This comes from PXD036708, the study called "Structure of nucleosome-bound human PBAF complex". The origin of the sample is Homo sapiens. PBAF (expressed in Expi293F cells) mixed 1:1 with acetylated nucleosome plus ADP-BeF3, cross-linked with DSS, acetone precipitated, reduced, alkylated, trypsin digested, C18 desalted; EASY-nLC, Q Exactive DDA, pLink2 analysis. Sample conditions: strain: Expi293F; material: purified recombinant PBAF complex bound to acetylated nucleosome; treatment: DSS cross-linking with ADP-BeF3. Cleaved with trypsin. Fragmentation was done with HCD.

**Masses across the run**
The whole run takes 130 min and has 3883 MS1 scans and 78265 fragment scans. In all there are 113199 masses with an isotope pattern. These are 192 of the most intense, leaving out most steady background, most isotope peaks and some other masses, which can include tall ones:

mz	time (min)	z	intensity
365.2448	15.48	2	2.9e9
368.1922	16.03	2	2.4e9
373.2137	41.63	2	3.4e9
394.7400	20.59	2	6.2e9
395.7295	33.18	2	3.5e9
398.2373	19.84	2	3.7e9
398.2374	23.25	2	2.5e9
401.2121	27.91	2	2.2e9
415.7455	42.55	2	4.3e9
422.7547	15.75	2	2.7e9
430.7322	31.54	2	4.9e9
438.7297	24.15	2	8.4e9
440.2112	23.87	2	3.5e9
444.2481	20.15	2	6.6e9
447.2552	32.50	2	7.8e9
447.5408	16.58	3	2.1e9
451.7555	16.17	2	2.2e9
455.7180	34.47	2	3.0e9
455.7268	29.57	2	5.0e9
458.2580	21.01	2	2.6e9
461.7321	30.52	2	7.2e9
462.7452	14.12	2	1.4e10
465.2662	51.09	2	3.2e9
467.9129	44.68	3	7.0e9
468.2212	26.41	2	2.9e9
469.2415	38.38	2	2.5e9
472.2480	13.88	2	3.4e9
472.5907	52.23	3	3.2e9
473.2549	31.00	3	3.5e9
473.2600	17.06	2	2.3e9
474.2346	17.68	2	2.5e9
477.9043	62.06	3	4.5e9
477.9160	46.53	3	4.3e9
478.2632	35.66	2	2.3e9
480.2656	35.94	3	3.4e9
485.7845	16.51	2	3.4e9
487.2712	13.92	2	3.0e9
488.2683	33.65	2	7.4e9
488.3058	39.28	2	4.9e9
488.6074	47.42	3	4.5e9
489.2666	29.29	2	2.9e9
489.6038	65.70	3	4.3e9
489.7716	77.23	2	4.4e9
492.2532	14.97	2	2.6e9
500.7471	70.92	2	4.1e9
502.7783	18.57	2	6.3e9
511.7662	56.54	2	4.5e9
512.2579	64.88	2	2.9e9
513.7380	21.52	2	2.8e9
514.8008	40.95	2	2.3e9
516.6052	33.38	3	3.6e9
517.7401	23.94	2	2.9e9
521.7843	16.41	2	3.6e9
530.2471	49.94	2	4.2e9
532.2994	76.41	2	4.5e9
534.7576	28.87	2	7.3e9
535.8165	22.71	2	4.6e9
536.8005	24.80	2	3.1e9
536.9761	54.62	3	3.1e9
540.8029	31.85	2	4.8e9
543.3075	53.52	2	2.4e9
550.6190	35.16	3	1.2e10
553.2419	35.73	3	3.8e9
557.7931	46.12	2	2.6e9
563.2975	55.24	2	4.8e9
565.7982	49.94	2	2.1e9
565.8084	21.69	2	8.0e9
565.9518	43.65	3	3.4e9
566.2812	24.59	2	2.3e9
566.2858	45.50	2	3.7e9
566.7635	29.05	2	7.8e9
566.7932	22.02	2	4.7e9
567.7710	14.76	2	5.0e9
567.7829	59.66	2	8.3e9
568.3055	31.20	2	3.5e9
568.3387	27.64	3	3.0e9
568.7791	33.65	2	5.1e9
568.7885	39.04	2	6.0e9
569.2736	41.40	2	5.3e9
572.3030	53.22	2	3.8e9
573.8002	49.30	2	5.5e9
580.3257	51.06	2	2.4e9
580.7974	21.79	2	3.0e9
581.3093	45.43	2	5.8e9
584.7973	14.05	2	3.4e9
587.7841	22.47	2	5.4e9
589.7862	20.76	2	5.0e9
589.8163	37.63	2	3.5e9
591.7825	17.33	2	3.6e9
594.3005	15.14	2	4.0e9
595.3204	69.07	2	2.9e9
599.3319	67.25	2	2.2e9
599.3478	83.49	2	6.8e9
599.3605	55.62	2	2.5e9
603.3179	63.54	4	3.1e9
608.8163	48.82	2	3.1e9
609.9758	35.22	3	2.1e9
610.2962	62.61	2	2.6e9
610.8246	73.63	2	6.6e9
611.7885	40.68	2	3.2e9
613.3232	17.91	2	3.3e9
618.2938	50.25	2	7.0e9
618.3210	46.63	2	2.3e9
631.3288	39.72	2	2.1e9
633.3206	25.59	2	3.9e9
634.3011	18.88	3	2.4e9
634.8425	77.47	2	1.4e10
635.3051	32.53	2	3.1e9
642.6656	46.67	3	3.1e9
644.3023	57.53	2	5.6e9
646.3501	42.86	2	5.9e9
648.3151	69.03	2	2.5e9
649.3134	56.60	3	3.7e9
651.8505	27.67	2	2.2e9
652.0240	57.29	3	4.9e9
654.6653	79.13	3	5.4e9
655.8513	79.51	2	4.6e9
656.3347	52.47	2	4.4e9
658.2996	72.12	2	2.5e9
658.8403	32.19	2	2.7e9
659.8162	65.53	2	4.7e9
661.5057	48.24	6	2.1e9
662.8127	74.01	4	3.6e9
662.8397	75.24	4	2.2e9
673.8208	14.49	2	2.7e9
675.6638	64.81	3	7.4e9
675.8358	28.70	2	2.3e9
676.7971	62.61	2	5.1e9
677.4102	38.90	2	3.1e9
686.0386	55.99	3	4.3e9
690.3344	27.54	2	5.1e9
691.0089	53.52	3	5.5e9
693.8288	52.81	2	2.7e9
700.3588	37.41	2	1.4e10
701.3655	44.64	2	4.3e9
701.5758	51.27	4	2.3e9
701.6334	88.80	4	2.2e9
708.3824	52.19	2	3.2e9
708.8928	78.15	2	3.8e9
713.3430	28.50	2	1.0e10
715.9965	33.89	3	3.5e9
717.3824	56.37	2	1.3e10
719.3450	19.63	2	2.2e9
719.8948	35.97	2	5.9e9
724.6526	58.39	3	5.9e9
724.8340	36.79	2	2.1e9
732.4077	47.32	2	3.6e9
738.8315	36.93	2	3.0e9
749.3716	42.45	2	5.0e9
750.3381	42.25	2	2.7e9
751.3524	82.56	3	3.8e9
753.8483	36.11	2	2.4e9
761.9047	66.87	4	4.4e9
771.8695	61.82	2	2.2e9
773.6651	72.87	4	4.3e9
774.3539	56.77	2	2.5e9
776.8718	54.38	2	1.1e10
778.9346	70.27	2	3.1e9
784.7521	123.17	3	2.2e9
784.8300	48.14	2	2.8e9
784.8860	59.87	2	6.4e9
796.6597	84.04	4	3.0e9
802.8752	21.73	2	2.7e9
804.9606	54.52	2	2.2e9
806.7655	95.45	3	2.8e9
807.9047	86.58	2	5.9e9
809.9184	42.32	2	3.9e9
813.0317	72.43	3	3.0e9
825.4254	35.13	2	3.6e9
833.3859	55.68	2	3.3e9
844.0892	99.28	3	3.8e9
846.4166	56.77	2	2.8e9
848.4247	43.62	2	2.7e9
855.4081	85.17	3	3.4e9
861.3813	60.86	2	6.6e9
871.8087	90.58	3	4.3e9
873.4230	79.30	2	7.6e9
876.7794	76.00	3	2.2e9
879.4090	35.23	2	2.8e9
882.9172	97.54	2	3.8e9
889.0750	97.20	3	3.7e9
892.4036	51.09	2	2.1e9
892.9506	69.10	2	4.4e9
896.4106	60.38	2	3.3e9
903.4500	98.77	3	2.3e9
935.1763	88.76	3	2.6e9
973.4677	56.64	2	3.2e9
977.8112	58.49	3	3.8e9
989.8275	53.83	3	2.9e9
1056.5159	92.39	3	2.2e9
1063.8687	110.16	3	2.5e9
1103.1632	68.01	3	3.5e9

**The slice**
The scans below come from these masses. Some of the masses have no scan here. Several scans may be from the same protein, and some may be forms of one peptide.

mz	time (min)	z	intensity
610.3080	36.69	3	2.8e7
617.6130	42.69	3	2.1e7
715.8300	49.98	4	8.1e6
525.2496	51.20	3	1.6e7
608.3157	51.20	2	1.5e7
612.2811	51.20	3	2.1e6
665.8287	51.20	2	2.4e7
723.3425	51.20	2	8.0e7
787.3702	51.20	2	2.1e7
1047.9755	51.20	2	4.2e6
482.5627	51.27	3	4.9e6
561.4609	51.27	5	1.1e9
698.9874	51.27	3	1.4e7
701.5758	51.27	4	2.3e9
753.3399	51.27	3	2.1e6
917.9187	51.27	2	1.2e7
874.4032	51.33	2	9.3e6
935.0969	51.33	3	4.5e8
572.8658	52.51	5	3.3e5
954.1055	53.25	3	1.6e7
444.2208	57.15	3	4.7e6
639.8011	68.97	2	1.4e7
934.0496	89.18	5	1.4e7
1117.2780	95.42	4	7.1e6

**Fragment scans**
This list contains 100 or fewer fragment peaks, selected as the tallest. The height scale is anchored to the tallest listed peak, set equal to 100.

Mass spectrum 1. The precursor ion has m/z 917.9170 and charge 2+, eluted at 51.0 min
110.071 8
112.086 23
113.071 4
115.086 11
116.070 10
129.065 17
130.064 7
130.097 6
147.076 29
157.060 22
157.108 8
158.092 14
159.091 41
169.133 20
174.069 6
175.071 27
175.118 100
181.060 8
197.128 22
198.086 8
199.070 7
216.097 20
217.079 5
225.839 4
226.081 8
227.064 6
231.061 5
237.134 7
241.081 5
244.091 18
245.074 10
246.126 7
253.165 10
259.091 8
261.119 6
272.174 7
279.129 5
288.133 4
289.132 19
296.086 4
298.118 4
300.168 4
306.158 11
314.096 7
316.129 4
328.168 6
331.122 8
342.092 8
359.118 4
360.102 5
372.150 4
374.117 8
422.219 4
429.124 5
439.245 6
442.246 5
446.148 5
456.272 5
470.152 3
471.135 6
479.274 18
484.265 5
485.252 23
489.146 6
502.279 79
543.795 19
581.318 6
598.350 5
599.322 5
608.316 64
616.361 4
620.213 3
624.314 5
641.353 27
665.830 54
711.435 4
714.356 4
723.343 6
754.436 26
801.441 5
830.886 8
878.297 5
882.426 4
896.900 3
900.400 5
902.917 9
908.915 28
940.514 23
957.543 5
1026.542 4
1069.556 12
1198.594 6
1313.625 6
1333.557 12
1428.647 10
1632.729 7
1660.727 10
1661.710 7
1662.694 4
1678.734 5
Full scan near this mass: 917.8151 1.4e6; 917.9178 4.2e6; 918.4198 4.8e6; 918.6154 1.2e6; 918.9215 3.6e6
Matched peaks: 175.118 [y1] | 306.158 [y2] | 502.279 [y4] | 957.543 [y7] | 479.274 [y7(2+)] | 543.795 [y8(2+)] | 608.316 [y9(2+)] | 665.830 [y10(2+)] | 723.343 [y11(2+)] | 830.886 [y13(2+)] | 175.071 [b2] | 620.213 [b6] | 878.297 [b8] | 1333.557 [b11] | 1660.727 [b14] | 157.108 [y1-H2O] | 158.092 [y1-NH3] | 289.132 [y2-NH3] | 484.265 [y4-H2O] | 485.252 [y4-NH3] | 641.353 [y5-NH3] | 754.436 [y6-NH3] | 940.514 [y7-NH3] | 1069.556 [y8-NH3] | 1198.594 [y9-NH3] | 1313.625 [y10-NH3] | 1428.647 [y11-NH3] | 157.060 [b2-H2O] | 244.091 [b3-H2O] | 372.150 [b4-H2O] | 147.076 [a2] | 1632.729 [a14] | 908.915 [parent-H2O(2+)] | 169.133 [int(PV-CO)] | 197.128 [int(PV)] | 198.086 [int(SQ-H2O)] | 216.097 [int(SQ)] | 217.079 [int(DE-CO)] | 227.064 [int(DE-H2O)] | 231.061 [int(DD)] | 241.081 [int(EE-H2O)] | 245.074 [int(DE)] | 259.091 [int(EE)] | 272.174 [int(WL-CO)] | 288.133 [int(EW-CO)] | 298.118 [int(EW-H2O)] | 300.168 [int(WL)] | 316.129 [int(EW)] | 328.168 [int(PVM)] | 331.122 [int(SQD)] | 342.092 [int(DDE-H2O)] | 359.118 [int(QDD)] | 360.102 [int(DDE)] | 374.117 [int(DEE)] | 446.148 [int(SQDD)] | 456.272 [int(WLR)] | 489.146 [int(DDEE)] | 112.086 [immonium R-NH3] | 159.091 [immonium W]
Proposed peptide: SSSQDDEEWLRPVMR
How sure: confident, 99%

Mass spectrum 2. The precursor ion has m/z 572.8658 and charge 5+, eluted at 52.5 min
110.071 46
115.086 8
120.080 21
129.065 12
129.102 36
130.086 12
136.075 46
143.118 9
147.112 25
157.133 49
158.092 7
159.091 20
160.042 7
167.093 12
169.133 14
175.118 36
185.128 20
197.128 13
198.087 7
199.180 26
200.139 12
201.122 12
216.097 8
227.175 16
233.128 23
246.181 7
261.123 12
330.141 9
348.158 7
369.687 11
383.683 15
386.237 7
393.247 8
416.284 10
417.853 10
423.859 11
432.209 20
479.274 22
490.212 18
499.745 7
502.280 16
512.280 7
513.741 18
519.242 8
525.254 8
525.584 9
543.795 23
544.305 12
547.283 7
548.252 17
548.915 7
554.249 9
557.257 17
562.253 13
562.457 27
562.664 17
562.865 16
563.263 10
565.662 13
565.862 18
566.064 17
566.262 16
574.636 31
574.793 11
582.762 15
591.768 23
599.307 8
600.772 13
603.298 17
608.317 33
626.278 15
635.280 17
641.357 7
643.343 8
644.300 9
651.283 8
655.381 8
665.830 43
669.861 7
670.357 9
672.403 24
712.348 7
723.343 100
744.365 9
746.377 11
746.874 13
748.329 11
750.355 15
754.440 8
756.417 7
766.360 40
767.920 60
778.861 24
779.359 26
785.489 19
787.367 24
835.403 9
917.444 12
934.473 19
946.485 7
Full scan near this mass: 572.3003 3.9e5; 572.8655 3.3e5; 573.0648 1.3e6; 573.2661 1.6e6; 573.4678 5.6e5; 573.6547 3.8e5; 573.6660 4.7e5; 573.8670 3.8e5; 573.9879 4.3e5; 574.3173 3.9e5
Against scan 1, this peptide measures about 1025.47 Da heavier. Recurring here: scan 1's y1, y4, y7(2+), y8(2+), y9(2+), y10(2+) and y11(2+).
Matched peaks: 175.118 [y1] | 502.280 [y4] | 386.237 [y6(2+)] | 479.274 [y7(2+)] | 543.795 [y8(2+)] | 608.317 [y9(2+)] | 665.830 [y10(2+)] | 723.343 [y11(2+)] | 787.367 [y12(2+)] | 525.254 [y12(3+)] | 129.065 [b1] | 216.097 [b2] | 490.212 [b4] | 603.298 [b5] | 766.360 [b6] | 383.683 [b6(2+)] | 432.209 [b7(2+)] | 513.741 [b8(2+)] | 557.257 [b9(2+)] | 600.772 [b10(2+)] | 158.092 [y1-NH3] | 641.357 [y5-NH3] | 754.440 [y6-NH3] | 599.307 [y9-H2O(2+)] | 778.861 [y12-NH3(2+)] | 198.087 [b2-H2O] | 548.252 [b9-H2O(2+)] | 591.768 [b10-H2O(2+)] | 635.280 [b11-H2O(2+)] | 169.133 [int(PV-CO)] | 197.128 [int(PV)] | 233.128 [int(YP-CO)] | 261.123 [int(YP)] | 110.071 [immonium H] | 136.075 [immonium Y] | 159.091 [immonium W] | 525.584 [y12(3+) iso1] | 779.359 [y12-NH3(2+) iso1]
Proposed peptide: (+57.02)-ASHHIYPYSSSQDDEEWLRPVMR
How sure: leaning, 80%
Competing matches: ASH(+57.02)HIYPYSSSQDDEEWLRPVMR (doubtful, 5%); something unlisted (doubtful, 15%)
The fragments leave the site open.

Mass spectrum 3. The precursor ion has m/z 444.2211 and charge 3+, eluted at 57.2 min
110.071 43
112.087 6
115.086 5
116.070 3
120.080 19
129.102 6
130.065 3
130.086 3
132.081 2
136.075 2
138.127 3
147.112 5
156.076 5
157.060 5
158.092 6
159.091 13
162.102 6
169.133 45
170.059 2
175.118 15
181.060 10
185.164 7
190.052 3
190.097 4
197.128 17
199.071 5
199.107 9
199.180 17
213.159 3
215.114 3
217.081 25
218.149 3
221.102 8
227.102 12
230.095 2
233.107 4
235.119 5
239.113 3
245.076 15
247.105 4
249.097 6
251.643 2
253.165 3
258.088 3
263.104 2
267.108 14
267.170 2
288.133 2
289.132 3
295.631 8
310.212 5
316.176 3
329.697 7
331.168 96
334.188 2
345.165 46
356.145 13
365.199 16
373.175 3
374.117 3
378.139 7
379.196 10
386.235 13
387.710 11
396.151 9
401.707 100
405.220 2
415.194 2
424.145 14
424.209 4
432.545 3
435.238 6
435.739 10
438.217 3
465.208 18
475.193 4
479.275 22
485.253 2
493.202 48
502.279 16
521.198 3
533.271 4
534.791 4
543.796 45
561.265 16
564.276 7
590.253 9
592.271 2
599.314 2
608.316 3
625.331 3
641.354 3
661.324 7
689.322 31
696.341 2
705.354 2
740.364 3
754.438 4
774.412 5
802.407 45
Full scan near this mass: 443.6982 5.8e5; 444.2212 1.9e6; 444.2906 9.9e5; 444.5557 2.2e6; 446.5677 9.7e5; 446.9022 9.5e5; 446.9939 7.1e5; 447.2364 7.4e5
Against scan 1, the neutral mass is about 504.18 Da lighter. Recurring here: scan 1's y1, y4, y7(2+), y8(2+) and y9(2+). Moved by the same mass: scan 1's b8 to 374.117 (b3 here).
Matched peaks: 175.118 [y1] | 502.279 [y4] | 251.643 [y4(2+)] | 329.697 [y5(2+)] | 386.235 [y6(2+)] | 479.275 [y7(2+)] | 543.796 [y8(2+)] | 608.316 [y9(2+)] | 245.076 [b2] | 374.117 [b3] | 415.194 [b6(2+)] | 158.092 [y1-NH3] | 289.132 [y2-NH3] | 485.253 [y4-NH3] | 641.354 [y5-NH3] | 754.438 [y6-NH3] | 534.791 [y8-H2O(2+)] | 599.314 [y9-H2O(2+)] | 217.081 [a2] | 438.217 [parent-H2O(3+)] | 112.087 [immonium R-NH3] | 159.091 [immonium W]
Proposed peptide: DEEWLRPVMR
How sure: confident, 99%

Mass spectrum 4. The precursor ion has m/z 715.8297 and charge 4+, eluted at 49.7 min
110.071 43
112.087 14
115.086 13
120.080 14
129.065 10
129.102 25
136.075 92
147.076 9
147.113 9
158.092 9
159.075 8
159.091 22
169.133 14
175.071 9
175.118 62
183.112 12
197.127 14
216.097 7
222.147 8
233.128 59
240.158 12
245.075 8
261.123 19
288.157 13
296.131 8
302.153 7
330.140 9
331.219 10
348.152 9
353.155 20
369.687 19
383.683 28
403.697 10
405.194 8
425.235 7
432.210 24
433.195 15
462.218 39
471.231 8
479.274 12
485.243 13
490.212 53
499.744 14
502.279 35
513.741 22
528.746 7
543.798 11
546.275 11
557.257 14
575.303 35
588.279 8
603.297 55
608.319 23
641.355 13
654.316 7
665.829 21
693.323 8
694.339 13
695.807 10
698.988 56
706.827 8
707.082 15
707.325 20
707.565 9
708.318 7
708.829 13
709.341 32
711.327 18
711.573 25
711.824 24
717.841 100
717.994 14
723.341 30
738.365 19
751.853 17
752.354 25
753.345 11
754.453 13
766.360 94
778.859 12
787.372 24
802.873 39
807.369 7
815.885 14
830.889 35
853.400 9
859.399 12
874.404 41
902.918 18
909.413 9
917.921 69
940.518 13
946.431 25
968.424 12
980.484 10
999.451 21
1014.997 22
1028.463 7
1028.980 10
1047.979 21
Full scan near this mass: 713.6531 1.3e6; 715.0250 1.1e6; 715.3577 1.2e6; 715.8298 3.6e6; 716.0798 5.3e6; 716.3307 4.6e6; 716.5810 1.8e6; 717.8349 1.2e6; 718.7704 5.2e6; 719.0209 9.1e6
Compared with scan 1, this peptide measures about 1025.47 Da heavier. Shared peaks include scan 1's y1, y4, y7(2+), y8(2+), y9(2+), y10(2+), y11(2+) and y13(2+).
Matched peaks: 175.118 [y1] | 502.279 [y4] | 479.274 [y7(2+)] | 543.798 [y8(2+)] | 608.319 [y9(2+)] | 665.829 [y10(2+)] | 723.341 [y11(2+)] | 787.372 [y12(2+)] | 830.889 [y13(2+)] | 874.404 [y14(2+)] | 917.921 [y15(2+)] | 999.451 [y16(2+)] | 1047.979 [y17(2+)] | 698.988 [y17(3+)] | 753.345 [y18(3+)] | 129.065 [b1] | 216.097 [b2] | 353.155 [b3] | 490.212 [b4] | 603.297 [b5] | 302.153 [b5(2+)] | 766.360 [b6] | 383.683 [b6(2+)] | 432.210 [b7(2+)] | 513.741 [b8(2+)] | 557.257 [b9(2+)] | 708.318 [b12(2+)] | 158.092 [y1-NH3] | 641.355 [y5-NH3] | 940.518 [y7-NH3] | 778.859 [y12-NH3(2+)] | 909.413 [y15-NH3(2+)] | 462.218 [a4] | 575.303 [a5] | 738.365 [a6] | 711.327 [parent-H2O(4+)] | 711.573 [parent-NH3(4+)] | 147.076 [int(SS-CO)] | 169.133 [int(PV-CO)] | 175.071 [int(SS)] | 197.127 [int(PV)] | 233.128 [int(YP-CO)] | 245.075 [int(DE)] | 261.123 [int(YP)] | 348.152 [int(PYS)] | 110.071 [immonium H] | 112.087 [immonium R-NH3] | 136.075 [immonium Y] | 159.091 [immonium W] | 711.824 [parent-NH3(4+) iso1]
Proposed peptide: (+57.02)-ASHHIYPYSSSQDDEEWLRPVMR
How sure: fairly confident, 85%
Competing matches: something unlisted (doubtful, 15%)

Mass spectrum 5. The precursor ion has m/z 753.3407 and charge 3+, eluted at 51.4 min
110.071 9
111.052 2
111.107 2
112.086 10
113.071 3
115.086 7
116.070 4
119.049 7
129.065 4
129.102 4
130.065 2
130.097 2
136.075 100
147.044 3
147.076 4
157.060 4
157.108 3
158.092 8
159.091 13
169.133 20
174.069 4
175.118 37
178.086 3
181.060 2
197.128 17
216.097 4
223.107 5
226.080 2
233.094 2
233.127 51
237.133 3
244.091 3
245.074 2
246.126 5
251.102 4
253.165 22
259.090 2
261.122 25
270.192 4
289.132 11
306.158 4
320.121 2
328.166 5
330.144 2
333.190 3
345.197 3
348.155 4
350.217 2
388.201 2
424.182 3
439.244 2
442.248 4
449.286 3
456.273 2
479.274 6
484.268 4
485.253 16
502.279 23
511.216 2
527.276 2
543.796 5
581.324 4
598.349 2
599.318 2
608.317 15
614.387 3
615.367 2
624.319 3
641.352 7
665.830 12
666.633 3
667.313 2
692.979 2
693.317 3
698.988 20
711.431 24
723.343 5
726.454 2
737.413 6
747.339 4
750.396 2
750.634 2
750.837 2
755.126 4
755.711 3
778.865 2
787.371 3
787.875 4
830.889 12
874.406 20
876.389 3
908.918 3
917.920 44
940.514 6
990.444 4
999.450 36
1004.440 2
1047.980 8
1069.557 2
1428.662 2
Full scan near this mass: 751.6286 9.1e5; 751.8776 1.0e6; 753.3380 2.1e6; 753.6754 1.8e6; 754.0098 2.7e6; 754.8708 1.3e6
Compared with scan 1, this peptide measures about 423.18 Da heavier. The two peak together, so the shorter may have broken off the longer in the ion source. Shared peaks include scan 1's y2, y4, y7(2+), y8(2+), y9(2+), y10(2+), y11(2+) and y13(2+).
Matched peaks: 175.118 [y1] | 306.158 [y2] | 502.279 [y4] | 479.274 [y7(2+)] | 543.796 [y8(2+)] | 608.317 [y9(2+)] | 665.830 [y10(2+)] | 723.343 [y11(2+)] | 787.371 [y12(2+)] | 830.889 [y13(2+)] | 874.406 [y14(2+)] | 917.920 [y15(2+)] | 999.450 [y16(2+)] | 666.633 [y16(3+)] | 1047.980 [y17(2+)] | 698.988 [y17(3+)] | 261.122 [b2] | 424.182 [b3] | 511.216 [b4] | 157.108 [y1-H2O] | 158.092 [y1-NH3] | 289.132 [y2-NH3] | 388.201 [y3-NH3] | 484.268 [y4-H2O] | 485.253 [y4-NH3] | 641.352 [y5-NH3] | 940.514 [y7-NH3] | 1069.557 [y8-NH3] | 1428.662 [y11-NH3] | 778.865 [y12-NH3(2+)] | 908.918 [y15-H2O(2+)] | 990.444 [y16-H2O(2+)] | 233.127 [a2] | 747.339 [parent-H2O(3+)] | 169.133 [int(PV-CO)] | 197.128 [int(PV)] | 216.097 [int(SQ)] | 223.107 [int(YS-CO)] | 244.091 [int(QD)] | 245.074 [int(DE)] | 251.102 [int(YS)] | 259.090 [int(EE)] | 270.192 [int(LR)] | 328.166 [int(PVM)] | 330.144 [int(PYS-H2O)] | 348.155 [int(PYS)] | 456.273 [int(WLR)] | 112.086 [immonium R-NH3] | 136.075 [immonium Y] | 159.091 [immonium W] | 787.875 [y12(2+) iso1]
Proposed peptide: YPYSSSQDDEEWLRPVMR
How sure: confident, 99%

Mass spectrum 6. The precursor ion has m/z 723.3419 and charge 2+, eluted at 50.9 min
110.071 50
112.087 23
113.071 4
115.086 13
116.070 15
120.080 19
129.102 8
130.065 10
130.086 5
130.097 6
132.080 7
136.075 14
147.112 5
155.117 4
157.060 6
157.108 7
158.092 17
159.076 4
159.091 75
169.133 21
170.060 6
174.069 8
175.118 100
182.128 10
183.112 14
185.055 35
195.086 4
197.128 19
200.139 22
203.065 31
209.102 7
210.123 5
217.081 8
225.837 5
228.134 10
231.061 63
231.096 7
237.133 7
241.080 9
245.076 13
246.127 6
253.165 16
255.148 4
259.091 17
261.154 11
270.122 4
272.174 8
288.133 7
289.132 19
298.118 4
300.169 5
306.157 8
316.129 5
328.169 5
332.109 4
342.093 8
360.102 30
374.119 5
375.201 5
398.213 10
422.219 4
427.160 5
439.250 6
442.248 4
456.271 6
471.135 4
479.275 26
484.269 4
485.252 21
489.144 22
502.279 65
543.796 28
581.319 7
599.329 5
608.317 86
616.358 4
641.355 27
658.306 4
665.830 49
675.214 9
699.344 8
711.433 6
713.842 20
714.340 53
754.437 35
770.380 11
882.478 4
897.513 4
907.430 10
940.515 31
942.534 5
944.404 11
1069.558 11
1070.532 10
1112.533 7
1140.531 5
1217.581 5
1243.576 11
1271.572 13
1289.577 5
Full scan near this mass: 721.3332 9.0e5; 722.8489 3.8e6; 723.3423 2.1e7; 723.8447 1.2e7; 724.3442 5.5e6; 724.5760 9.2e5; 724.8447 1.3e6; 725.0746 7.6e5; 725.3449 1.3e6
Compared with scan 3, this peptide measures about 115.03 Da heavier. The peaks in common include scan 3's y1, y4, y7(2+), y8(2+) and y9(2+). Moved by the same mass: that scan's b2 to 360.102 (b3 here), b3 to 489.144 (b4 here).
Matched peaks: 175.118 [y1] | 306.157 [y2] | 502.279 [y4] | 479.275 [y7(2+)] | 543.796 [y8(2+)] | 608.317 [y9(2+)] | 665.830 [y10(2+)] | 231.061 [b2] | 360.102 [b3] | 489.144 [b4] | 944.404 [b7] | 1140.531 [b9] | 1271.572 [b10] | 157.108 [y1-H2O] | 158.092 [y1-NH3] | 289.132 [y2-NH3] | 484.269 [y4-H2O] | 485.252 [y4-NH3] | 641.355 [y5-NH3] | 754.437 [y6-NH3] | 940.515 [y7-NH3] | 1069.558 [y8-NH3] | 342.093 [b3-H2O] | 471.135 [b4-H2O] | 203.065 [a2] | 332.109 [a3] | 1112.533 [a9] | 1243.576 [a10] | 714.340 [parent-H2O(2+)] | 169.133 [int(PV-CO)] | 197.128 [int(PV)] | 217.081 [int(DE-CO)] | 231.096 [int(EE-CO)] | 241.080 [int(EE-H2O)] | 245.076 [int(DE)] | 259.091 [int(EE)] | 272.174 [int(WL-CO)] | 288.133 [int(EW-CO)] | 298.118 [int(EW-H2O)] | 300.169 [int(WL)] | 316.129 [int(EW)] | 328.169 [int(PVM)] | 374.119 [int(DEE)] | 456.271 [int(WLR)] | 112.087 [immonium R-NH3] | 159.091 [immonium W]
Proposed peptide: DDEEWLRPVMR
How sure: confident, 99%

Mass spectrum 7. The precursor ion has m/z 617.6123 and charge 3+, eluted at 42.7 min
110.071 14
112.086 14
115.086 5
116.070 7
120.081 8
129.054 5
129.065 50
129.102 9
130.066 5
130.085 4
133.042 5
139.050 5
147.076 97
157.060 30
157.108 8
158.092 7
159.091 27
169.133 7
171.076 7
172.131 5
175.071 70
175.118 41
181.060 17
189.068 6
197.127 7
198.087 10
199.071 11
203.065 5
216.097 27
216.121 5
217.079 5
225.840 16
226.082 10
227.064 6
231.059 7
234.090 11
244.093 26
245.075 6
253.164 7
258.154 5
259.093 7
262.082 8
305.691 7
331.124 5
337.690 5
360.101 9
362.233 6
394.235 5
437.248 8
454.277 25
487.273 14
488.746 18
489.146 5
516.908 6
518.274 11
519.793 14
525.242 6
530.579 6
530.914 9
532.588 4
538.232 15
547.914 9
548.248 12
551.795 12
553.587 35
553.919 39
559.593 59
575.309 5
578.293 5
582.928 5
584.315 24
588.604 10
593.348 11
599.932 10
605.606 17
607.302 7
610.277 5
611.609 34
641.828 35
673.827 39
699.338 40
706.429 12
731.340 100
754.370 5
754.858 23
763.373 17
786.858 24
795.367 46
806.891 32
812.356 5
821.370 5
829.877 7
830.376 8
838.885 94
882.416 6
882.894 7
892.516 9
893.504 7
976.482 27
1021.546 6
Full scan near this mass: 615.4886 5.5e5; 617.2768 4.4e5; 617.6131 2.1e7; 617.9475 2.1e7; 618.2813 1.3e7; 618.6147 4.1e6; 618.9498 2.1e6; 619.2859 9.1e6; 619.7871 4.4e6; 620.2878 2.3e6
Compared with scan 1, this peptide measures about 16.00 Da heavier. The peaks in common include scan 1's b2 and y1. Shifted by that mass, divided by the ion's charge: scan 1's y4 to 518.274, y7(2+) to 487.273, y8(2+) to 551.795, y10(2+) to 673.827, y11(2+) to 731.340.
Matched peaks: 175.118 [y1] | 518.274 [y4] | 337.690 [y5(2+)] | 394.235 [y6(2+)] | 487.273 [y7(2+)] | 551.795 [y8(2+)] | 673.827 [y10(2+)] | 731.340 [y11(2+)] | 795.367 [y12(2+)] | 530.579 [y12(3+)] | 838.885 [y13(2+)] | 559.593 [y13(3+)] | 588.604 [y14(3+)] | 175.071 [b2] | 157.108 [y1-H2O] | 158.092 [y1-NH3] | 258.154 [y2-CH4SO] | 454.277 [y4-CH4SO] | 305.691 [y5-CH4SO(2+)] | 362.233 [y6-CH4SO(2+)] | 519.793 [y8-CH4SO(2+)] | 641.828 [y10-CH4SO(2+)] | 699.338 [y11-CH4SO(2+)] | 763.373 [y12-CH4SO(2+)] | 786.858 [y12-NH3(2+)] | 806.891 [y13-CH4SO(2+)] | 829.877 [y13-H2O(2+)] | 830.376 [y13-NH3(2+)] | 157.060 [b2-H2O] | 244.093 [b3-H2O] | 147.076 [a2] | 611.609 [parent-H2O(3+)] | 169.133 [int(PV-CO)] | 197.127 [int(PV)] | 198.087 [int(SQ-H2O)] | 203.065 [int(DD-CO)] | 216.097 [int(SQ)] | 217.079 [int(DE-CO)] | 227.064 [int(DE-H2O)] | 231.059 [int(DD)] | 245.075 [int(DE)] | 259.093 [int(EE)] | 331.124 [int(SQD)] | 360.101 [int(DDE)] | 489.146 [int(DDEE)] | 112.086 [immonium R-NH3] | 159.091 [immonium W] | 530.914 [y12(3+) iso1]
Proposed peptide: SSSQDDEEWLRPVM(+15.99)R
How sure: confident, 98%

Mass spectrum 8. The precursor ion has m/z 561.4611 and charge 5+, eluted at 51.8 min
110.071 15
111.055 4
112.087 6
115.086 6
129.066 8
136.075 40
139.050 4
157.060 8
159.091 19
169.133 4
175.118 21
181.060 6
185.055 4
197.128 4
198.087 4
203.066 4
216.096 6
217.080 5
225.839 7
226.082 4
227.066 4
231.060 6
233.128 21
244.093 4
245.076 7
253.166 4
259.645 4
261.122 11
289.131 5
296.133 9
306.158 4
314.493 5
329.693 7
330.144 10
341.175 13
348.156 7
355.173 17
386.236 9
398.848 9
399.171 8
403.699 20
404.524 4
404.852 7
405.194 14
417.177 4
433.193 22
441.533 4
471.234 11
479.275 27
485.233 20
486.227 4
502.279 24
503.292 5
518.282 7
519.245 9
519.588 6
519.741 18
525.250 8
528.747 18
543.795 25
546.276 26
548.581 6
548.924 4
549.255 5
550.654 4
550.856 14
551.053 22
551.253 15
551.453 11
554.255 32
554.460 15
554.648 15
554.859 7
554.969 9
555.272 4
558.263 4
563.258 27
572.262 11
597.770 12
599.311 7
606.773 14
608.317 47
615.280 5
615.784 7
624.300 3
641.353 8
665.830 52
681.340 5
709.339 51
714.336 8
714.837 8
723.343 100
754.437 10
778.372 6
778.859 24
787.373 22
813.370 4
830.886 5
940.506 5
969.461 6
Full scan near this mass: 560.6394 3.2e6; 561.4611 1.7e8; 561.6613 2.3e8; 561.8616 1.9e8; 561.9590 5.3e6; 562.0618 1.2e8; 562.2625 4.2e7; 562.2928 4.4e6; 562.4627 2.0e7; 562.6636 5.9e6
Against scan 4, the neutral mass is about 57.02 Da lighter. Shared peaks include that scan's y4, y7(2+), y8(2+), y9(2+), y10(2+), y11(2+), y12(2+) and y13(2+). Shifted by that mass, divided by the ion's charge: scan 4's b3 to 296.133, b4 to 433.193, b5 to 546.276, b6 to 709.339, b6(2+) to 355.173.
Matched peaks: 175.118 [y1] | 306.158 [y2] | 502.279 [y4] | 329.693 [y5(2+)] | 386.236 [y6(2+)] | 479.275 [y7(2+)] | 543.795 [y8(2+)] | 608.317 [y9(2+)] | 665.830 [y10(2+)] | 723.343 [y11(2+)] | 787.373 [y12(2+)] | 525.250 [y12(3+)] | 830.886 [y13(2+)] | 296.133 [b3] | 433.193 [b4] | 546.276 [b5] | 709.339 [b6] | 355.173 [b6(2+)] | 403.699 [b7(2+)] | 969.461 [b8] | 485.233 [b8(2+)] | 528.747 [b9(2+)] | 572.262 [b10(2+)] | 615.784 [b11(2+)] | 289.131 [y2-NH3] | 641.353 [y5-NH3] | 754.437 [y6-NH3] | 599.311 [y9-H2O(2+)] | 714.336 [y11-H2O(2+)] | 778.372 [y12-H2O(2+)] | 778.859 [y12-NH3(2+)] | 519.741 [b9-H2O(2+)] | 563.258 [b10-H2O(2+)] | 606.773 [b11-H2O(2+)] | 518.282 [a5] | 681.340 [a6] | 169.133 [int(PV-CO)] | 197.128 [int(PV)] | 198.087 [int(SQ-H2O)] | 203.066 [int(DD-CO)] | 216.096 [int(SQ)] | 217.080 [int(DE-CO)] | 227.066 [int(DE-H2O)] | 231.060 [int(DD)] | 233.128 [int(YP-CO)] | 244.093 [int(QD)] | 245.076 [int(DE)] | 261.122 [int(YP)] | 330.144 [int(PYS-H2O)] | 348.156 [int(PYS)] | 110.071 [immonium H] | 112.087 [immonium R-NH3] | 136.075 [immonium Y] | 159.091 [immonium W] | 714.837 [y11-H2O(2+) iso1]
Proposed peptide: ASHHIYPYSSSQDDEEWLRPVMR
How sure: confident, 99%

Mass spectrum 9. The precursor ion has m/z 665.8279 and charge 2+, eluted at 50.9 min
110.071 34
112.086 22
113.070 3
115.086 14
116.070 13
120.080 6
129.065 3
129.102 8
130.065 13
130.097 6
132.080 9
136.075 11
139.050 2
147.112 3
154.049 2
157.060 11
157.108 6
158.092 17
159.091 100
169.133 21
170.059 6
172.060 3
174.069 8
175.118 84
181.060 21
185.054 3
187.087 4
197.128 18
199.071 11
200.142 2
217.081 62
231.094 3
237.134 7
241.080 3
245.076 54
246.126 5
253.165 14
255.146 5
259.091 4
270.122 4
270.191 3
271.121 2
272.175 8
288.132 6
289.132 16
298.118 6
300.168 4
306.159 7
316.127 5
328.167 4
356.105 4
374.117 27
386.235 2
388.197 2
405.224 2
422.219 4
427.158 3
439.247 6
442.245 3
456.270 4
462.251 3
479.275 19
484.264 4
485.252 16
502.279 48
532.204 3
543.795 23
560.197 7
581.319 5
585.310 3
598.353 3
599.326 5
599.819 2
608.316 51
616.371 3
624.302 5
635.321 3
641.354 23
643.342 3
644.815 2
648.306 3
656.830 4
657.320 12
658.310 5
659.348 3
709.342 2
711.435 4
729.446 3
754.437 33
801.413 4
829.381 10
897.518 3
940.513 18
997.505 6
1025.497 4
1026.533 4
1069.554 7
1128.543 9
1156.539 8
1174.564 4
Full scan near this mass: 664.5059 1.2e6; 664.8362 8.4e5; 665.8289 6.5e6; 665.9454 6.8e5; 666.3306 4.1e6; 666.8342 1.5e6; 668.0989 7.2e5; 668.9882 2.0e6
Same neutral mass as scan 3, in a different charge state, but 6 min earlier. The peaks in common include scan 3's b2, b3, y1, y4, y6(2+), y7(2+), y8(2+) and y9(2+).
Matched peaks: 175.118 [y1] | 306.159 [y2] | 405.224 [y3] | 502.279 [y4] | 386.235 [y6(2+)] | 479.275 [y7(2+)] | 543.795 [y8(2+)] | 608.316 [y9(2+)] | 245.076 [b2] | 374.117 [b3] | 560.197 [b4] | 829.381 [b6] | 1025.497 [b8] | 1156.539 [b9] | 157.108 [y1-H2O] | 158.092 [y1-NH3] | 289.132 [y2-NH3] | 388.197 [y3-NH3] | 484.264 [y4-H2O] | 485.252 [y4-NH3] | 641.354 [y5-NH3] | 754.437 [y6-NH3] | 940.513 [y7-NH3] | 1069.554 [y8-NH3] | 356.105 [b3-H2O] | 217.081 [a2] | 532.204 [a4] | 997.505 [a8] | 1128.543 [a9] | 656.830 [parent-H2O(2+)] | 657.320 [parent-NH3(2+)] | 169.133 [int(PV-CO)] | 197.128 [int(PV)] | 241.080 [int(EE-H2O)] | 259.091 [int(EE)] | 270.191 [int(LR)] | 272.175 [int(WL-CO)] | 288.132 [int(EW-CO)] | 298.118 [int(EW-H2O)] | 300.168 [int(WL)] | 316.127 [int(EW)] | 328.167 [int(PVM)] | 456.270 [int(WLR)] | 585.310 [int(EWLR)] | 112.086 [immonium R-NH3] | 159.091 [immonium W]
Proposed peptide: DEEWLRPVMR
How sure: confident, 99%

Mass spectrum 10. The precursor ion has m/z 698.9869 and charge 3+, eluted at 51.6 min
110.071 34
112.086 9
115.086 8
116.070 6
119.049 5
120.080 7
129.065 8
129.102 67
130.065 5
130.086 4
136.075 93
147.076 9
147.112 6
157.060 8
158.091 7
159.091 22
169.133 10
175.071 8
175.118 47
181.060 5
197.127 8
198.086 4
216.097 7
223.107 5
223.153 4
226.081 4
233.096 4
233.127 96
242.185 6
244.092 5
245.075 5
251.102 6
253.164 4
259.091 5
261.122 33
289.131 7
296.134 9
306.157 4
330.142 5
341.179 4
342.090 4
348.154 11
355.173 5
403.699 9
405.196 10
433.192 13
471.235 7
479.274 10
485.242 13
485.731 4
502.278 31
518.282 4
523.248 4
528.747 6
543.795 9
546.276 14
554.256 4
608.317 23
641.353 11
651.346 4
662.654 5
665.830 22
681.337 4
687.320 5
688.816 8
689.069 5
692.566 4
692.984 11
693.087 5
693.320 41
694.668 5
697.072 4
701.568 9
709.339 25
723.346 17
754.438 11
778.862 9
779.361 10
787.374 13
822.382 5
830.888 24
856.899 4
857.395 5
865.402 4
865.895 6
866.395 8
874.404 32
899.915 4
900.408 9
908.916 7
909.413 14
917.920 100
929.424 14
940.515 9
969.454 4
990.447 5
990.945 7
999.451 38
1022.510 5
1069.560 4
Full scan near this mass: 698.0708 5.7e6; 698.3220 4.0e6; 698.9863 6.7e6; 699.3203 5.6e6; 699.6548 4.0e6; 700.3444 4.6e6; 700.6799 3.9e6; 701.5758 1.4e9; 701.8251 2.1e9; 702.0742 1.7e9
Against scan 5, this peptide measures about 163.06 Da lighter. The two peak together, so the shorter may have broken off the longer in the ion source. The peaks in common include scan 5's y9(2+), y10(2+), y11(2+), y12(2+), y13(2+), y14(2+), y15(2+) and y16(2+). Moved by the same mass: scan 5's b3 to 261.122 (b2 here), b4 to 348.154 (b3 here).
Matched peaks: 175.118 [y1] | 306.157 [y2] | 502.278 [y4] | 479.274 [y7(2+)] | 543.795 [y8(2+)] | 608.317 [y9(2+)] | 665.830 [y10(2+)] | 723.346 [y11(2+)] | 787.374 [y12(2+)] | 830.888 [y13(2+)] | 874.404 [y14(2+)] | 917.920 [y15(2+)] | 999.451 [y16(2+)] | 261.122 [b2] | 348.154 [b3] | 158.091 [y1-NH3] | 289.131 [y2-NH3] | 641.353 [y5-NH3] | 754.438 [y6-NH3] | 940.515 [y7-NH3] | 1069.560 [y8-NH3] | 778.862 [y12-NH3(2+)] | 822.382 [y13-NH3(2+)] | 865.402 [y14-H2O(2+)] | 865.895 [y14-NH3(2+)] | 908.916 [y15-H2O(2+)] | 909.413 [y15-NH3(2+)] | 990.447 [y16-H2O(2+)] | 990.945 [y16-NH3(2+)] | 330.142 [b3-H2O] | 233.127 [a2] | 692.984 [parent-H2O(3+)] | 147.076 [int(SS-CO)] | 157.060 [int(SS-H2O)] | 169.133 [int(PV-CO)] | 175.071 [int(SS)] | 197.127 [int(PV)] | 198.086 [int(SQ-H2O)] | 216.097 [int(SQ)] | 223.107 [int(YS-CO)] | 244.092 [int(QD)] | 245.075 [int(DE)] | 251.102 [int(YS)] | 259.091 [int(EE)] | 112.086 [immonium R-NH3] | 136.075 [immonium Y] | 159.091 [immonium W] | 779.361 [y12-NH3(2+) iso1] | 866.395 [y14-NH3(2+) iso1]
Proposed peptide: PYSSSQDDEEWLRPVMR
How sure: confident, 99%

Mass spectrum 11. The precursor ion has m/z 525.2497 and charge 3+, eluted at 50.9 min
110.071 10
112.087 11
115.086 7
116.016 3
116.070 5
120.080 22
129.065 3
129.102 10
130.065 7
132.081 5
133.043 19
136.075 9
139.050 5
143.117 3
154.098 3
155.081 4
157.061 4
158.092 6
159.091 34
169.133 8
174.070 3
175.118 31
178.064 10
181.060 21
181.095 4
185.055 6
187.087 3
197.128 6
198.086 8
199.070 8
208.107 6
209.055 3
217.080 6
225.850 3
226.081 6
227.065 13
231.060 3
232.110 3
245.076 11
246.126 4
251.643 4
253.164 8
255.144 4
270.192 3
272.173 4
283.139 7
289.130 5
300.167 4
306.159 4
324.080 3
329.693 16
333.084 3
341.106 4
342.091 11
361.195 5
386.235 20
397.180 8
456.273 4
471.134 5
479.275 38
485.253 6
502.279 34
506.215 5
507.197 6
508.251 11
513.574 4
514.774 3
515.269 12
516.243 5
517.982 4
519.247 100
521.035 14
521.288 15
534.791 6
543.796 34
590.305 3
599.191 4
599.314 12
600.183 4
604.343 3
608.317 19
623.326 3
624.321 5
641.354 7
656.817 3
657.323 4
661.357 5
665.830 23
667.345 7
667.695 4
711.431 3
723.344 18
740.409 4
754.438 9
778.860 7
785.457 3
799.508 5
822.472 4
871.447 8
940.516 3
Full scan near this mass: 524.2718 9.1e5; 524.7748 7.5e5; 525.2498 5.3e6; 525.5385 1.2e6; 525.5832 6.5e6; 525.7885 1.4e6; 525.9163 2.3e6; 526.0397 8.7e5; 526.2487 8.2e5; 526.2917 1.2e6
Against scan 6, the neutral mass is about 128.06 Da heavier. The two peak together, so the shorter may have broken off the longer in the ion source. The peaks in common include scan 6's y1, y2, y4, y7(2+), y8(2+), y9(2+) and y10(2+).
Matched peaks: 175.118 [y1] | 306.159 [y2] | 502.279 [y4] | 251.643 [y4(2+)] | 329.693 [y5(2+)] | 386.235 [y6(2+)] | 479.275 [y7(2+)] | 543.796 [y8(2+)] | 608.317 [y9(2+)] | 665.830 [y10(2+)] | 723.344 [y11(2+)] | 158.092 [y1-NH3] | 289.130 [y2-NH3] | 485.253 [y4-NH3] | 641.354 [y5-NH3] | 754.438 [y6-NH3] | 940.516 [y7-NH3] | 534.791 [y8-H2O(2+)] | 599.314 [y9-H2O(2+)] | 657.323 [y10-NH3(2+)] | 226.081 [b2-H2O] | 227.065 [b2-NH3] | 341.106 [b3-H2O] | 342.091 [b3-NH3] | 471.134 [b4-NH3] | 599.191 [b5-H2O] | 600.183 [b5-NH3] | 519.247 [parent-H2O(3+)] | 169.133 [int(PV-CO)] | 197.128 [int(PV)] | 217.080 [int(DE-CO)] | 231.060 [int(DD)] | 245.076 [int(DE)] | 270.192 [int(LR)] | 456.273 [int(WLR)] | 112.087 [immonium R-NH3] | 159.091 [immonium W]
Proposed peptide: QDDEEWLRPVMR
How sure: confident, 99%

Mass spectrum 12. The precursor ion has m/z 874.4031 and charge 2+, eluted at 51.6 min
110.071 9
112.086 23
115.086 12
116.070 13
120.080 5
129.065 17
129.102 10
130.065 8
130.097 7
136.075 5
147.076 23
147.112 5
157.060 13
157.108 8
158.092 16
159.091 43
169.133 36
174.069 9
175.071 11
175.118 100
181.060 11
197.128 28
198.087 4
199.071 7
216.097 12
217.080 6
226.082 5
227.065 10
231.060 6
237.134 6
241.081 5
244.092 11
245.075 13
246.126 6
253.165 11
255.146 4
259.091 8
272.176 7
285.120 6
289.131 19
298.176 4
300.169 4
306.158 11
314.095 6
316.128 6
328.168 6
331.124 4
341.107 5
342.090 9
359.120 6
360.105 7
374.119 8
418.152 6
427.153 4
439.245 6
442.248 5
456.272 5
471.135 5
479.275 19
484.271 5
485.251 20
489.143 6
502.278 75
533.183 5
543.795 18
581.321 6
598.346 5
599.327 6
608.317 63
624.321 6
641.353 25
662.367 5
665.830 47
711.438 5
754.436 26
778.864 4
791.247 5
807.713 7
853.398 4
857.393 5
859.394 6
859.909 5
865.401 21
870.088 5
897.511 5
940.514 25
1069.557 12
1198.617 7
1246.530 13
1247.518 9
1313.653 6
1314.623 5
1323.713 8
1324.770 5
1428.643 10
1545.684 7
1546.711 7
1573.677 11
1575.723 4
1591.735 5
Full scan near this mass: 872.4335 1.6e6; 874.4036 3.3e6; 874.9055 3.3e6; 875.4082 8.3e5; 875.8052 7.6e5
Relative to scan 1, the neutral mass is about 87.03 Da lighter. Recurring here: that scan's b2, y1, y2, y4, y7(2+), y8(2+), y9(2+) and y10(2+). Moved by the same mass: scan 1's b6 to 533.183 (b5 here), b11 to 1246.530 (b10 here), b14 to 1573.677 (b13 here).
Matched peaks: 175.118 [y1] | 306.158 [y2] | 502.278 [y4] | 479.275 [y7(2+)] | 543.795 [y8(2+)] | 608.317 [y9(2+)] | 665.830 [y10(2+)] | 175.071 [b2] | 418.152 [b4] | 533.183 [b5] | 1246.530 [b10] | 1573.677 [b13] | 157.108 [y1-H2O] | 158.092 [y1-NH3] | 289.131 [y2-NH3] | 484.271 [y4-H2O] | 485.251 [y4-NH3] | 641.353 [y5-NH3] | 754.436 [y6-NH3] | 940.514 [y7-NH3] | 1069.557 [y8-NH3] | 1428.643 [y11-NH3] | 778.864 [y12-NH3(2+)] | 157.060 [b2-H2O] | 285.120 [b3-H2O] | 147.076 [a2] | 865.401 [parent-H2O(2+)] | 169.133 [int(PV-CO)] | 197.128 [int(PV)] | 198.087 [int(SQ-H2O)] | 216.097 [int(SQ)] | 217.080 [int(DE-CO)] | 227.065 [int(DE-H2O)] | 231.060 [int(DD)] | 241.081 [int(EE-H2O)] | 244.092 [int(QD)] | 245.075 [int(DE)] | 259.091 [int(EE)] | 272.176 [int(WL-CO)] | 300.169 [int(WL)] | 316.128 [int(EW)] | 328.168 [int(PVM)] | 331.124 [int(SQD)] | 342.090 [int(DDE-H2O)] | 359.120 [int(QDD)] | 360.105 [int(DDE)] | 374.119 [int(DEE)] | 456.272 [int(WLR)] | 489.143 [int(DDEE)] | 112.086 [immonium R-NH3] | 159.091 [immonium W]
Proposed peptide: SSQDDEEWLRPVMR
How sure: confident, 99%

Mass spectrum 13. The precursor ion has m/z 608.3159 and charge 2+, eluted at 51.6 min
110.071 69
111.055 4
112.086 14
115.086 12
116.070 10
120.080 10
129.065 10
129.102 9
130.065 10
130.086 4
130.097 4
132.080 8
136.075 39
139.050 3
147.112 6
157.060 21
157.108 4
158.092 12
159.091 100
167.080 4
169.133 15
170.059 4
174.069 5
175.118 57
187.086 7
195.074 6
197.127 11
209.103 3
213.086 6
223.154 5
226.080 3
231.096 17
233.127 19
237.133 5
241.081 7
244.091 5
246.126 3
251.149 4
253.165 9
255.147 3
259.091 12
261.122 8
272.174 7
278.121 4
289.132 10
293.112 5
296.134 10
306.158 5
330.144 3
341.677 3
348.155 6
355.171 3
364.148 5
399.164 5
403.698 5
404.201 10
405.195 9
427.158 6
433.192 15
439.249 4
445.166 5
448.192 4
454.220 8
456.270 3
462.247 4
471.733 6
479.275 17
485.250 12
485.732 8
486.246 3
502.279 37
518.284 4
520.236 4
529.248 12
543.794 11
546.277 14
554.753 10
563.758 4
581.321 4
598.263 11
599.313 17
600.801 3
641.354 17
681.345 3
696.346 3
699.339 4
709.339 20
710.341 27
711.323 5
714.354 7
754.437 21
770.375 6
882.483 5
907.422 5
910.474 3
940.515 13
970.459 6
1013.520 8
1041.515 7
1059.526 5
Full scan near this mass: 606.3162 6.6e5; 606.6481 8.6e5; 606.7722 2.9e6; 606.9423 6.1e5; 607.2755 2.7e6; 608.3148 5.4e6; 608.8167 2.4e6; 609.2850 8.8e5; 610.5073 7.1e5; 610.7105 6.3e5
Relative to scan 9, the neutral mass is about 115.02 Da lighter. The two peak together, so the shorter may have broken off the longer in the ion source. Recurring here: that scan's y1, y2, y4, y7(2+) and y8(2+). Shifted by that mass: scan 9's b3 to 259.091 (b2 here), b4 to 445.166 (b3 here), b6 to 714.354 (b5 here), b8 to 910.474 (b7 here), b9 to 1041.515 (b8 here).
Matched peaks: 175.118 [y1] | 306.158 [y2] | 502.279 [y4] | 479.275 [y7(2+)] | 543.794 [y8(2+)] | 259.091 [b2] | 445.166 [b3] | 714.354 [b5] | 910.474 [b7] | 1041.515 [b8] | 157.108 [y1-H2O] | 158.092 [y1-NH3] | 289.132 [y2-NH3] | 485.250 [y4-NH3] | 641.354 [y5-NH3] | 754.437 [y6-NH3] | 940.515 [y7-NH3] | 241.081 [b2-H2O] | 427.158 [b3-H2O] | 696.346 [b5-H2O] | 231.096 [a2] | 882.483 [a7] | 1013.520 [a8] | 599.313 [parent-H2O(2+)] | 456.270 [int(WLR)] | 112.086 [immonium R-NH3] | 159.091 [immonium W]
Proposed peptide: EEWLRPVMR
How sure: confident, 99%

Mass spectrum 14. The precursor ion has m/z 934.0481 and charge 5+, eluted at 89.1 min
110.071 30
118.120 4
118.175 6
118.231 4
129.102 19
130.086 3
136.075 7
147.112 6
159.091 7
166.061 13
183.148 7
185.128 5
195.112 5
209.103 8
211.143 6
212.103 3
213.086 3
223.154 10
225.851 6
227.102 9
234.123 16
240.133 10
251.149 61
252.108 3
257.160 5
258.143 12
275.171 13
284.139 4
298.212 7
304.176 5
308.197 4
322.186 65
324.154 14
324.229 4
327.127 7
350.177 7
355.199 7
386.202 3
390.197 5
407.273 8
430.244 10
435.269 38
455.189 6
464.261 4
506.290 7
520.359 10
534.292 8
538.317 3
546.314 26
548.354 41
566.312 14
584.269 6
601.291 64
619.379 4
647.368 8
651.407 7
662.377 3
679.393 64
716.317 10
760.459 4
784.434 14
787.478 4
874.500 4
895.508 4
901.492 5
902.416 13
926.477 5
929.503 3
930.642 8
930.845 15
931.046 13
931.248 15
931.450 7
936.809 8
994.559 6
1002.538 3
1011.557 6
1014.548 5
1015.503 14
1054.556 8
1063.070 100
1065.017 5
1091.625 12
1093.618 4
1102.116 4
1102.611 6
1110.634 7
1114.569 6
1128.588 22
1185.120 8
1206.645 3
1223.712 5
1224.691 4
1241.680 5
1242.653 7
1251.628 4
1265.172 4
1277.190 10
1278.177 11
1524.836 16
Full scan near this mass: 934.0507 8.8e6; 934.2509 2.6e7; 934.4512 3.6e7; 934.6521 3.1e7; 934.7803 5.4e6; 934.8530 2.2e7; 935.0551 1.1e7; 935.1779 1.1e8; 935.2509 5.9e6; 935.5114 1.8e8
Matched peaks: 147.112 [y1] | 430.244 [y3] | 784.434 [y6] | 994.559 [y8] | 1091.625 [y9] | 546.314 [y9(2+)] | 1206.645 [y10] | 258.143 [b2] | 386.202 [b3] | 129.102 [y1-H2O] | 130.086 [y1-NH3] | 240.133 [b2-H2O] | 930.642 [parent-NH3(5+)] | 110.071 [immonium H] | 136.075 [immonium Y] | 159.091 [immonium W] | 930.845 [parent-NH3(5+) iso1] | 931.046 [parent-NH3(5+) iso2] | 931.248 [parent-NH3(5+) iso3]
Proposed peptide: EKQVLVHWGFYPDSYDTWVHSNDVDAEIEDPPIPEKPWK
How sure: tentative, 60%
Competing matches: something unlisted (tentative, 40%)

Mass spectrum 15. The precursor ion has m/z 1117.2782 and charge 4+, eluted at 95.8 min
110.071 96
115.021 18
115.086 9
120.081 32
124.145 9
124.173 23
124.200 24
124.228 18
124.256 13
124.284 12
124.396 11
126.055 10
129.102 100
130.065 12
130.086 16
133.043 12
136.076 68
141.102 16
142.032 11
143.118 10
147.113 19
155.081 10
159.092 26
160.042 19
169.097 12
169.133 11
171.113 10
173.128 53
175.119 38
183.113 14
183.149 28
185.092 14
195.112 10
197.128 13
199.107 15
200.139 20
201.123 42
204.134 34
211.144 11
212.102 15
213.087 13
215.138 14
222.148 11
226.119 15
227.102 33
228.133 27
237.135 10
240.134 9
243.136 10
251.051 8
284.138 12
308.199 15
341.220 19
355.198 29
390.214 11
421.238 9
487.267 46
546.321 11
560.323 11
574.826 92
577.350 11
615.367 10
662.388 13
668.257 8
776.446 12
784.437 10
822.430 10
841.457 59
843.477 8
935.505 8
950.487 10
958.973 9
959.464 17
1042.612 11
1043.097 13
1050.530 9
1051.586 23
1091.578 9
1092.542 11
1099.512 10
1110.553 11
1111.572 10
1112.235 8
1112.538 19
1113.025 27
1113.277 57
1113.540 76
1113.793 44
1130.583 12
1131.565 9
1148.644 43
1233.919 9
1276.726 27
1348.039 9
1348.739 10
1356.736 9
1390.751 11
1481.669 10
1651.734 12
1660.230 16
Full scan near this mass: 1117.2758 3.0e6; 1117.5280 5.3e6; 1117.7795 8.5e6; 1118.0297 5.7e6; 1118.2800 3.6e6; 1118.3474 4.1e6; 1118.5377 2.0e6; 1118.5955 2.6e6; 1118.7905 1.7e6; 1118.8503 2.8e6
Matched peaks: -
Proposed peptide: no confident match

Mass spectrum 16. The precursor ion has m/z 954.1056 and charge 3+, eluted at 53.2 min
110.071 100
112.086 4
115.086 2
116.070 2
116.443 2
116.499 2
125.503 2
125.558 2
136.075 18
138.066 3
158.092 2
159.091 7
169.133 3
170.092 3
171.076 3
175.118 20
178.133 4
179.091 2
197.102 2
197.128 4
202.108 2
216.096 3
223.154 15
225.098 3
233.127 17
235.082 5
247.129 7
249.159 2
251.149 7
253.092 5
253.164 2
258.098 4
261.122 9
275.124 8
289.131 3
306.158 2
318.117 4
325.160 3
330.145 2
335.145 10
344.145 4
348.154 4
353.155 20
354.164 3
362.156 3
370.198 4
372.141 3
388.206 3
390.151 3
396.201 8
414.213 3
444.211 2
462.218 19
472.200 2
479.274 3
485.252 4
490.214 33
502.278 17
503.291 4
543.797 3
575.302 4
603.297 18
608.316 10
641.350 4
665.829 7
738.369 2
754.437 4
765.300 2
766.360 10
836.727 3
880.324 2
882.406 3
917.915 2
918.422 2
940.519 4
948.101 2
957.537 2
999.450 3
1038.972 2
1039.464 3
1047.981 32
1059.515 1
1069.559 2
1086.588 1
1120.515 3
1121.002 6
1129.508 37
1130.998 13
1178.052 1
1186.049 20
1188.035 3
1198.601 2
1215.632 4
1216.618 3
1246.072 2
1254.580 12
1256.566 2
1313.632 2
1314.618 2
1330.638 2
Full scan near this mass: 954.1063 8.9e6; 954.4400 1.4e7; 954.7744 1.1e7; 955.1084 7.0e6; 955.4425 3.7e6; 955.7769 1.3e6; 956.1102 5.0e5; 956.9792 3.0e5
Same neutral mass as scan 4, in a different charge state, but 3 min later. Recurring here: scan 4's y4, y7(2+), y8(2+), y9(2+), y10(2+), y15(2+), y16(2+) and y17(2+).
Matched peaks: 175.118 [y1] | 306.158 [y2] | 502.278 [y4] | 957.537 [y7] | 479.274 [y7(2+)] | 1086.588 [y8] | 543.797 [y8(2+)] | 1215.632 [y9] | 608.316 [y9(2+)] | 665.829 [y10(2+)] | 917.915 [y15(2+)] | 999.450 [y16(2+)] | 1047.981 [y17(2+)] | 1129.508 [y18(2+)] | 1186.049 [y19(2+)] | 1254.580 [y20(2+)] | 836.727 [y20(3+)] | 882.406 [y21(3+)] | 216.096 [b2] | 353.155 [b3] | 490.214 [b4] | 603.297 [b5] | 766.360 [b6] | 158.092 [y1-NH3] | 289.131 [y2-NH3] | 485.252 [y4-NH3] | 641.350 [y5-NH3] | 754.437 [y6-NH3] | 940.519 [y7-NH3] | 1069.559 [y8-NH3] | 1198.601 [y9-NH3] | 1313.632 [y10-NH3] | 1038.972 [y17-H2O(2+)] | 1039.464 [y17-NH3(2+)] | 1121.002 [y18-NH3(2+)] | 1246.072 [y20-NH3(2+)] | 335.145 [b3-H2O] | 472.200 [b4-H2O] | 325.160 [a3] | 462.218 [a4] | 575.302 [a5] | 738.369 [a6] | 948.101 [parent-H2O(3+)] | 169.133 [int(PV-CO)] | 197.102 [int(SH-CO)] | 197.128 [int(PV)] | 223.154 [int(HI-CO)] | 225.098 [int(SH)] | 233.127 [int(YP-CO)] | 247.129 [int(HH-CO)] | 251.149 [int(HI)] | 261.122 [int(YP)] | 275.124 [int(HH)] | 330.145 [int(PYS-H2O)] | 344.145 [int(SHH-H2O)] | 348.154 [int(PYS)] | 362.156 [int(SHH)] | 388.206 [int(HHI)] | 414.213 [int(HIY)] | 110.071 [immonium H] | 112.086 [immonium R-NH3] | 136.075 [immonium Y] | 159.091 [immonium W] | 918.422 [y15(2+) iso1]
Proposed peptide: (+57.02)-ASHHIYPYSSSQDDEEWLRPVMR
How sure: leaning, 70%
Competing matches: something unlisted (doubtful, 30%)

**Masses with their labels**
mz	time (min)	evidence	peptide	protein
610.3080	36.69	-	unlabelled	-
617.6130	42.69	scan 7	SSSQDDEEWLRPVM(+15.99)R	SMARCC1
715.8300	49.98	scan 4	(+57.02)-ASHHIYPYSSSQDDEEWLRPVMR	SMARCC1
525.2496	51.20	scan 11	QDDEEWLRPVMR	SMARCC1
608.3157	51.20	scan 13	EEWLRPVMR	SMARCC1
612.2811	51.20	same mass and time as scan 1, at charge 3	SSSQDDEEWLRPVMR	SMARCC1
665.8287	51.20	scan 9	DEEWLRPVMR	SMARCC1
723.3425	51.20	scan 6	DDEEWLRPVMR	SMARCC1
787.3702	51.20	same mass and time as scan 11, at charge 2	QDDEEWLRPVMR	SMARCC1
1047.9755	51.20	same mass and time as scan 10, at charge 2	PYSSSQDDEEWLRPVMR	SMARCC1
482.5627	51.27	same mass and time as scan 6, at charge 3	DDEEWLRPVMR	SMARCC1
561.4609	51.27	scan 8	ASHHIYPYSSSQDDEEWLRPVMR	SMARCC1
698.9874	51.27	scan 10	PYSSSQDDEEWLRPVMR	SMARCC1
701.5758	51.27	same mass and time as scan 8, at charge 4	ASHHIYPYSSSQDDEEWLRPVMR	SMARCC1
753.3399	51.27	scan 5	YPYSSSQDDEEWLRPVMR	SMARCC1
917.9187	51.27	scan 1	SSSQDDEEWLRPVMR	SMARCC1
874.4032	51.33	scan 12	SSQDDEEWLRPVMR	SMARCC1
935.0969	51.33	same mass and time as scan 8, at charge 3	ASHHIYPYSSSQDDEEWLRPVMR	SMARCC1
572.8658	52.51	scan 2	(+57.02)-ASHHIYPYSSSQDDEEWLRPVMR (site uncertain)	SMARCC1
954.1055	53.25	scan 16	(+57.02)-ASHHIYPYSSSQDDEEWLRPVMR (uncertain)	SMARCC1, if the peptide is right
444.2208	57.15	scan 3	DEEWLRPVMR	SMARCC1
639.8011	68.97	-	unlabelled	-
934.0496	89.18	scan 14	EKQVLVHWGFYPDSYDTWVHSNDVDAEIEDPPIPEKPWK (uncertain)	SMARCC1, if the peptide is right
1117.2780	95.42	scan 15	unlabelled	-

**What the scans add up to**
- Scans 1, 2, 3, 4, 5, 6, 7, 8, 9, 10, 11, 12 and 13: 9 peptides of SWI/SNF complex subunit SMARCC1 (SMARCC1, Q92922). These scans cover residues 202-224 of its 1105 residues. Scans 14 and 16 may belong here too.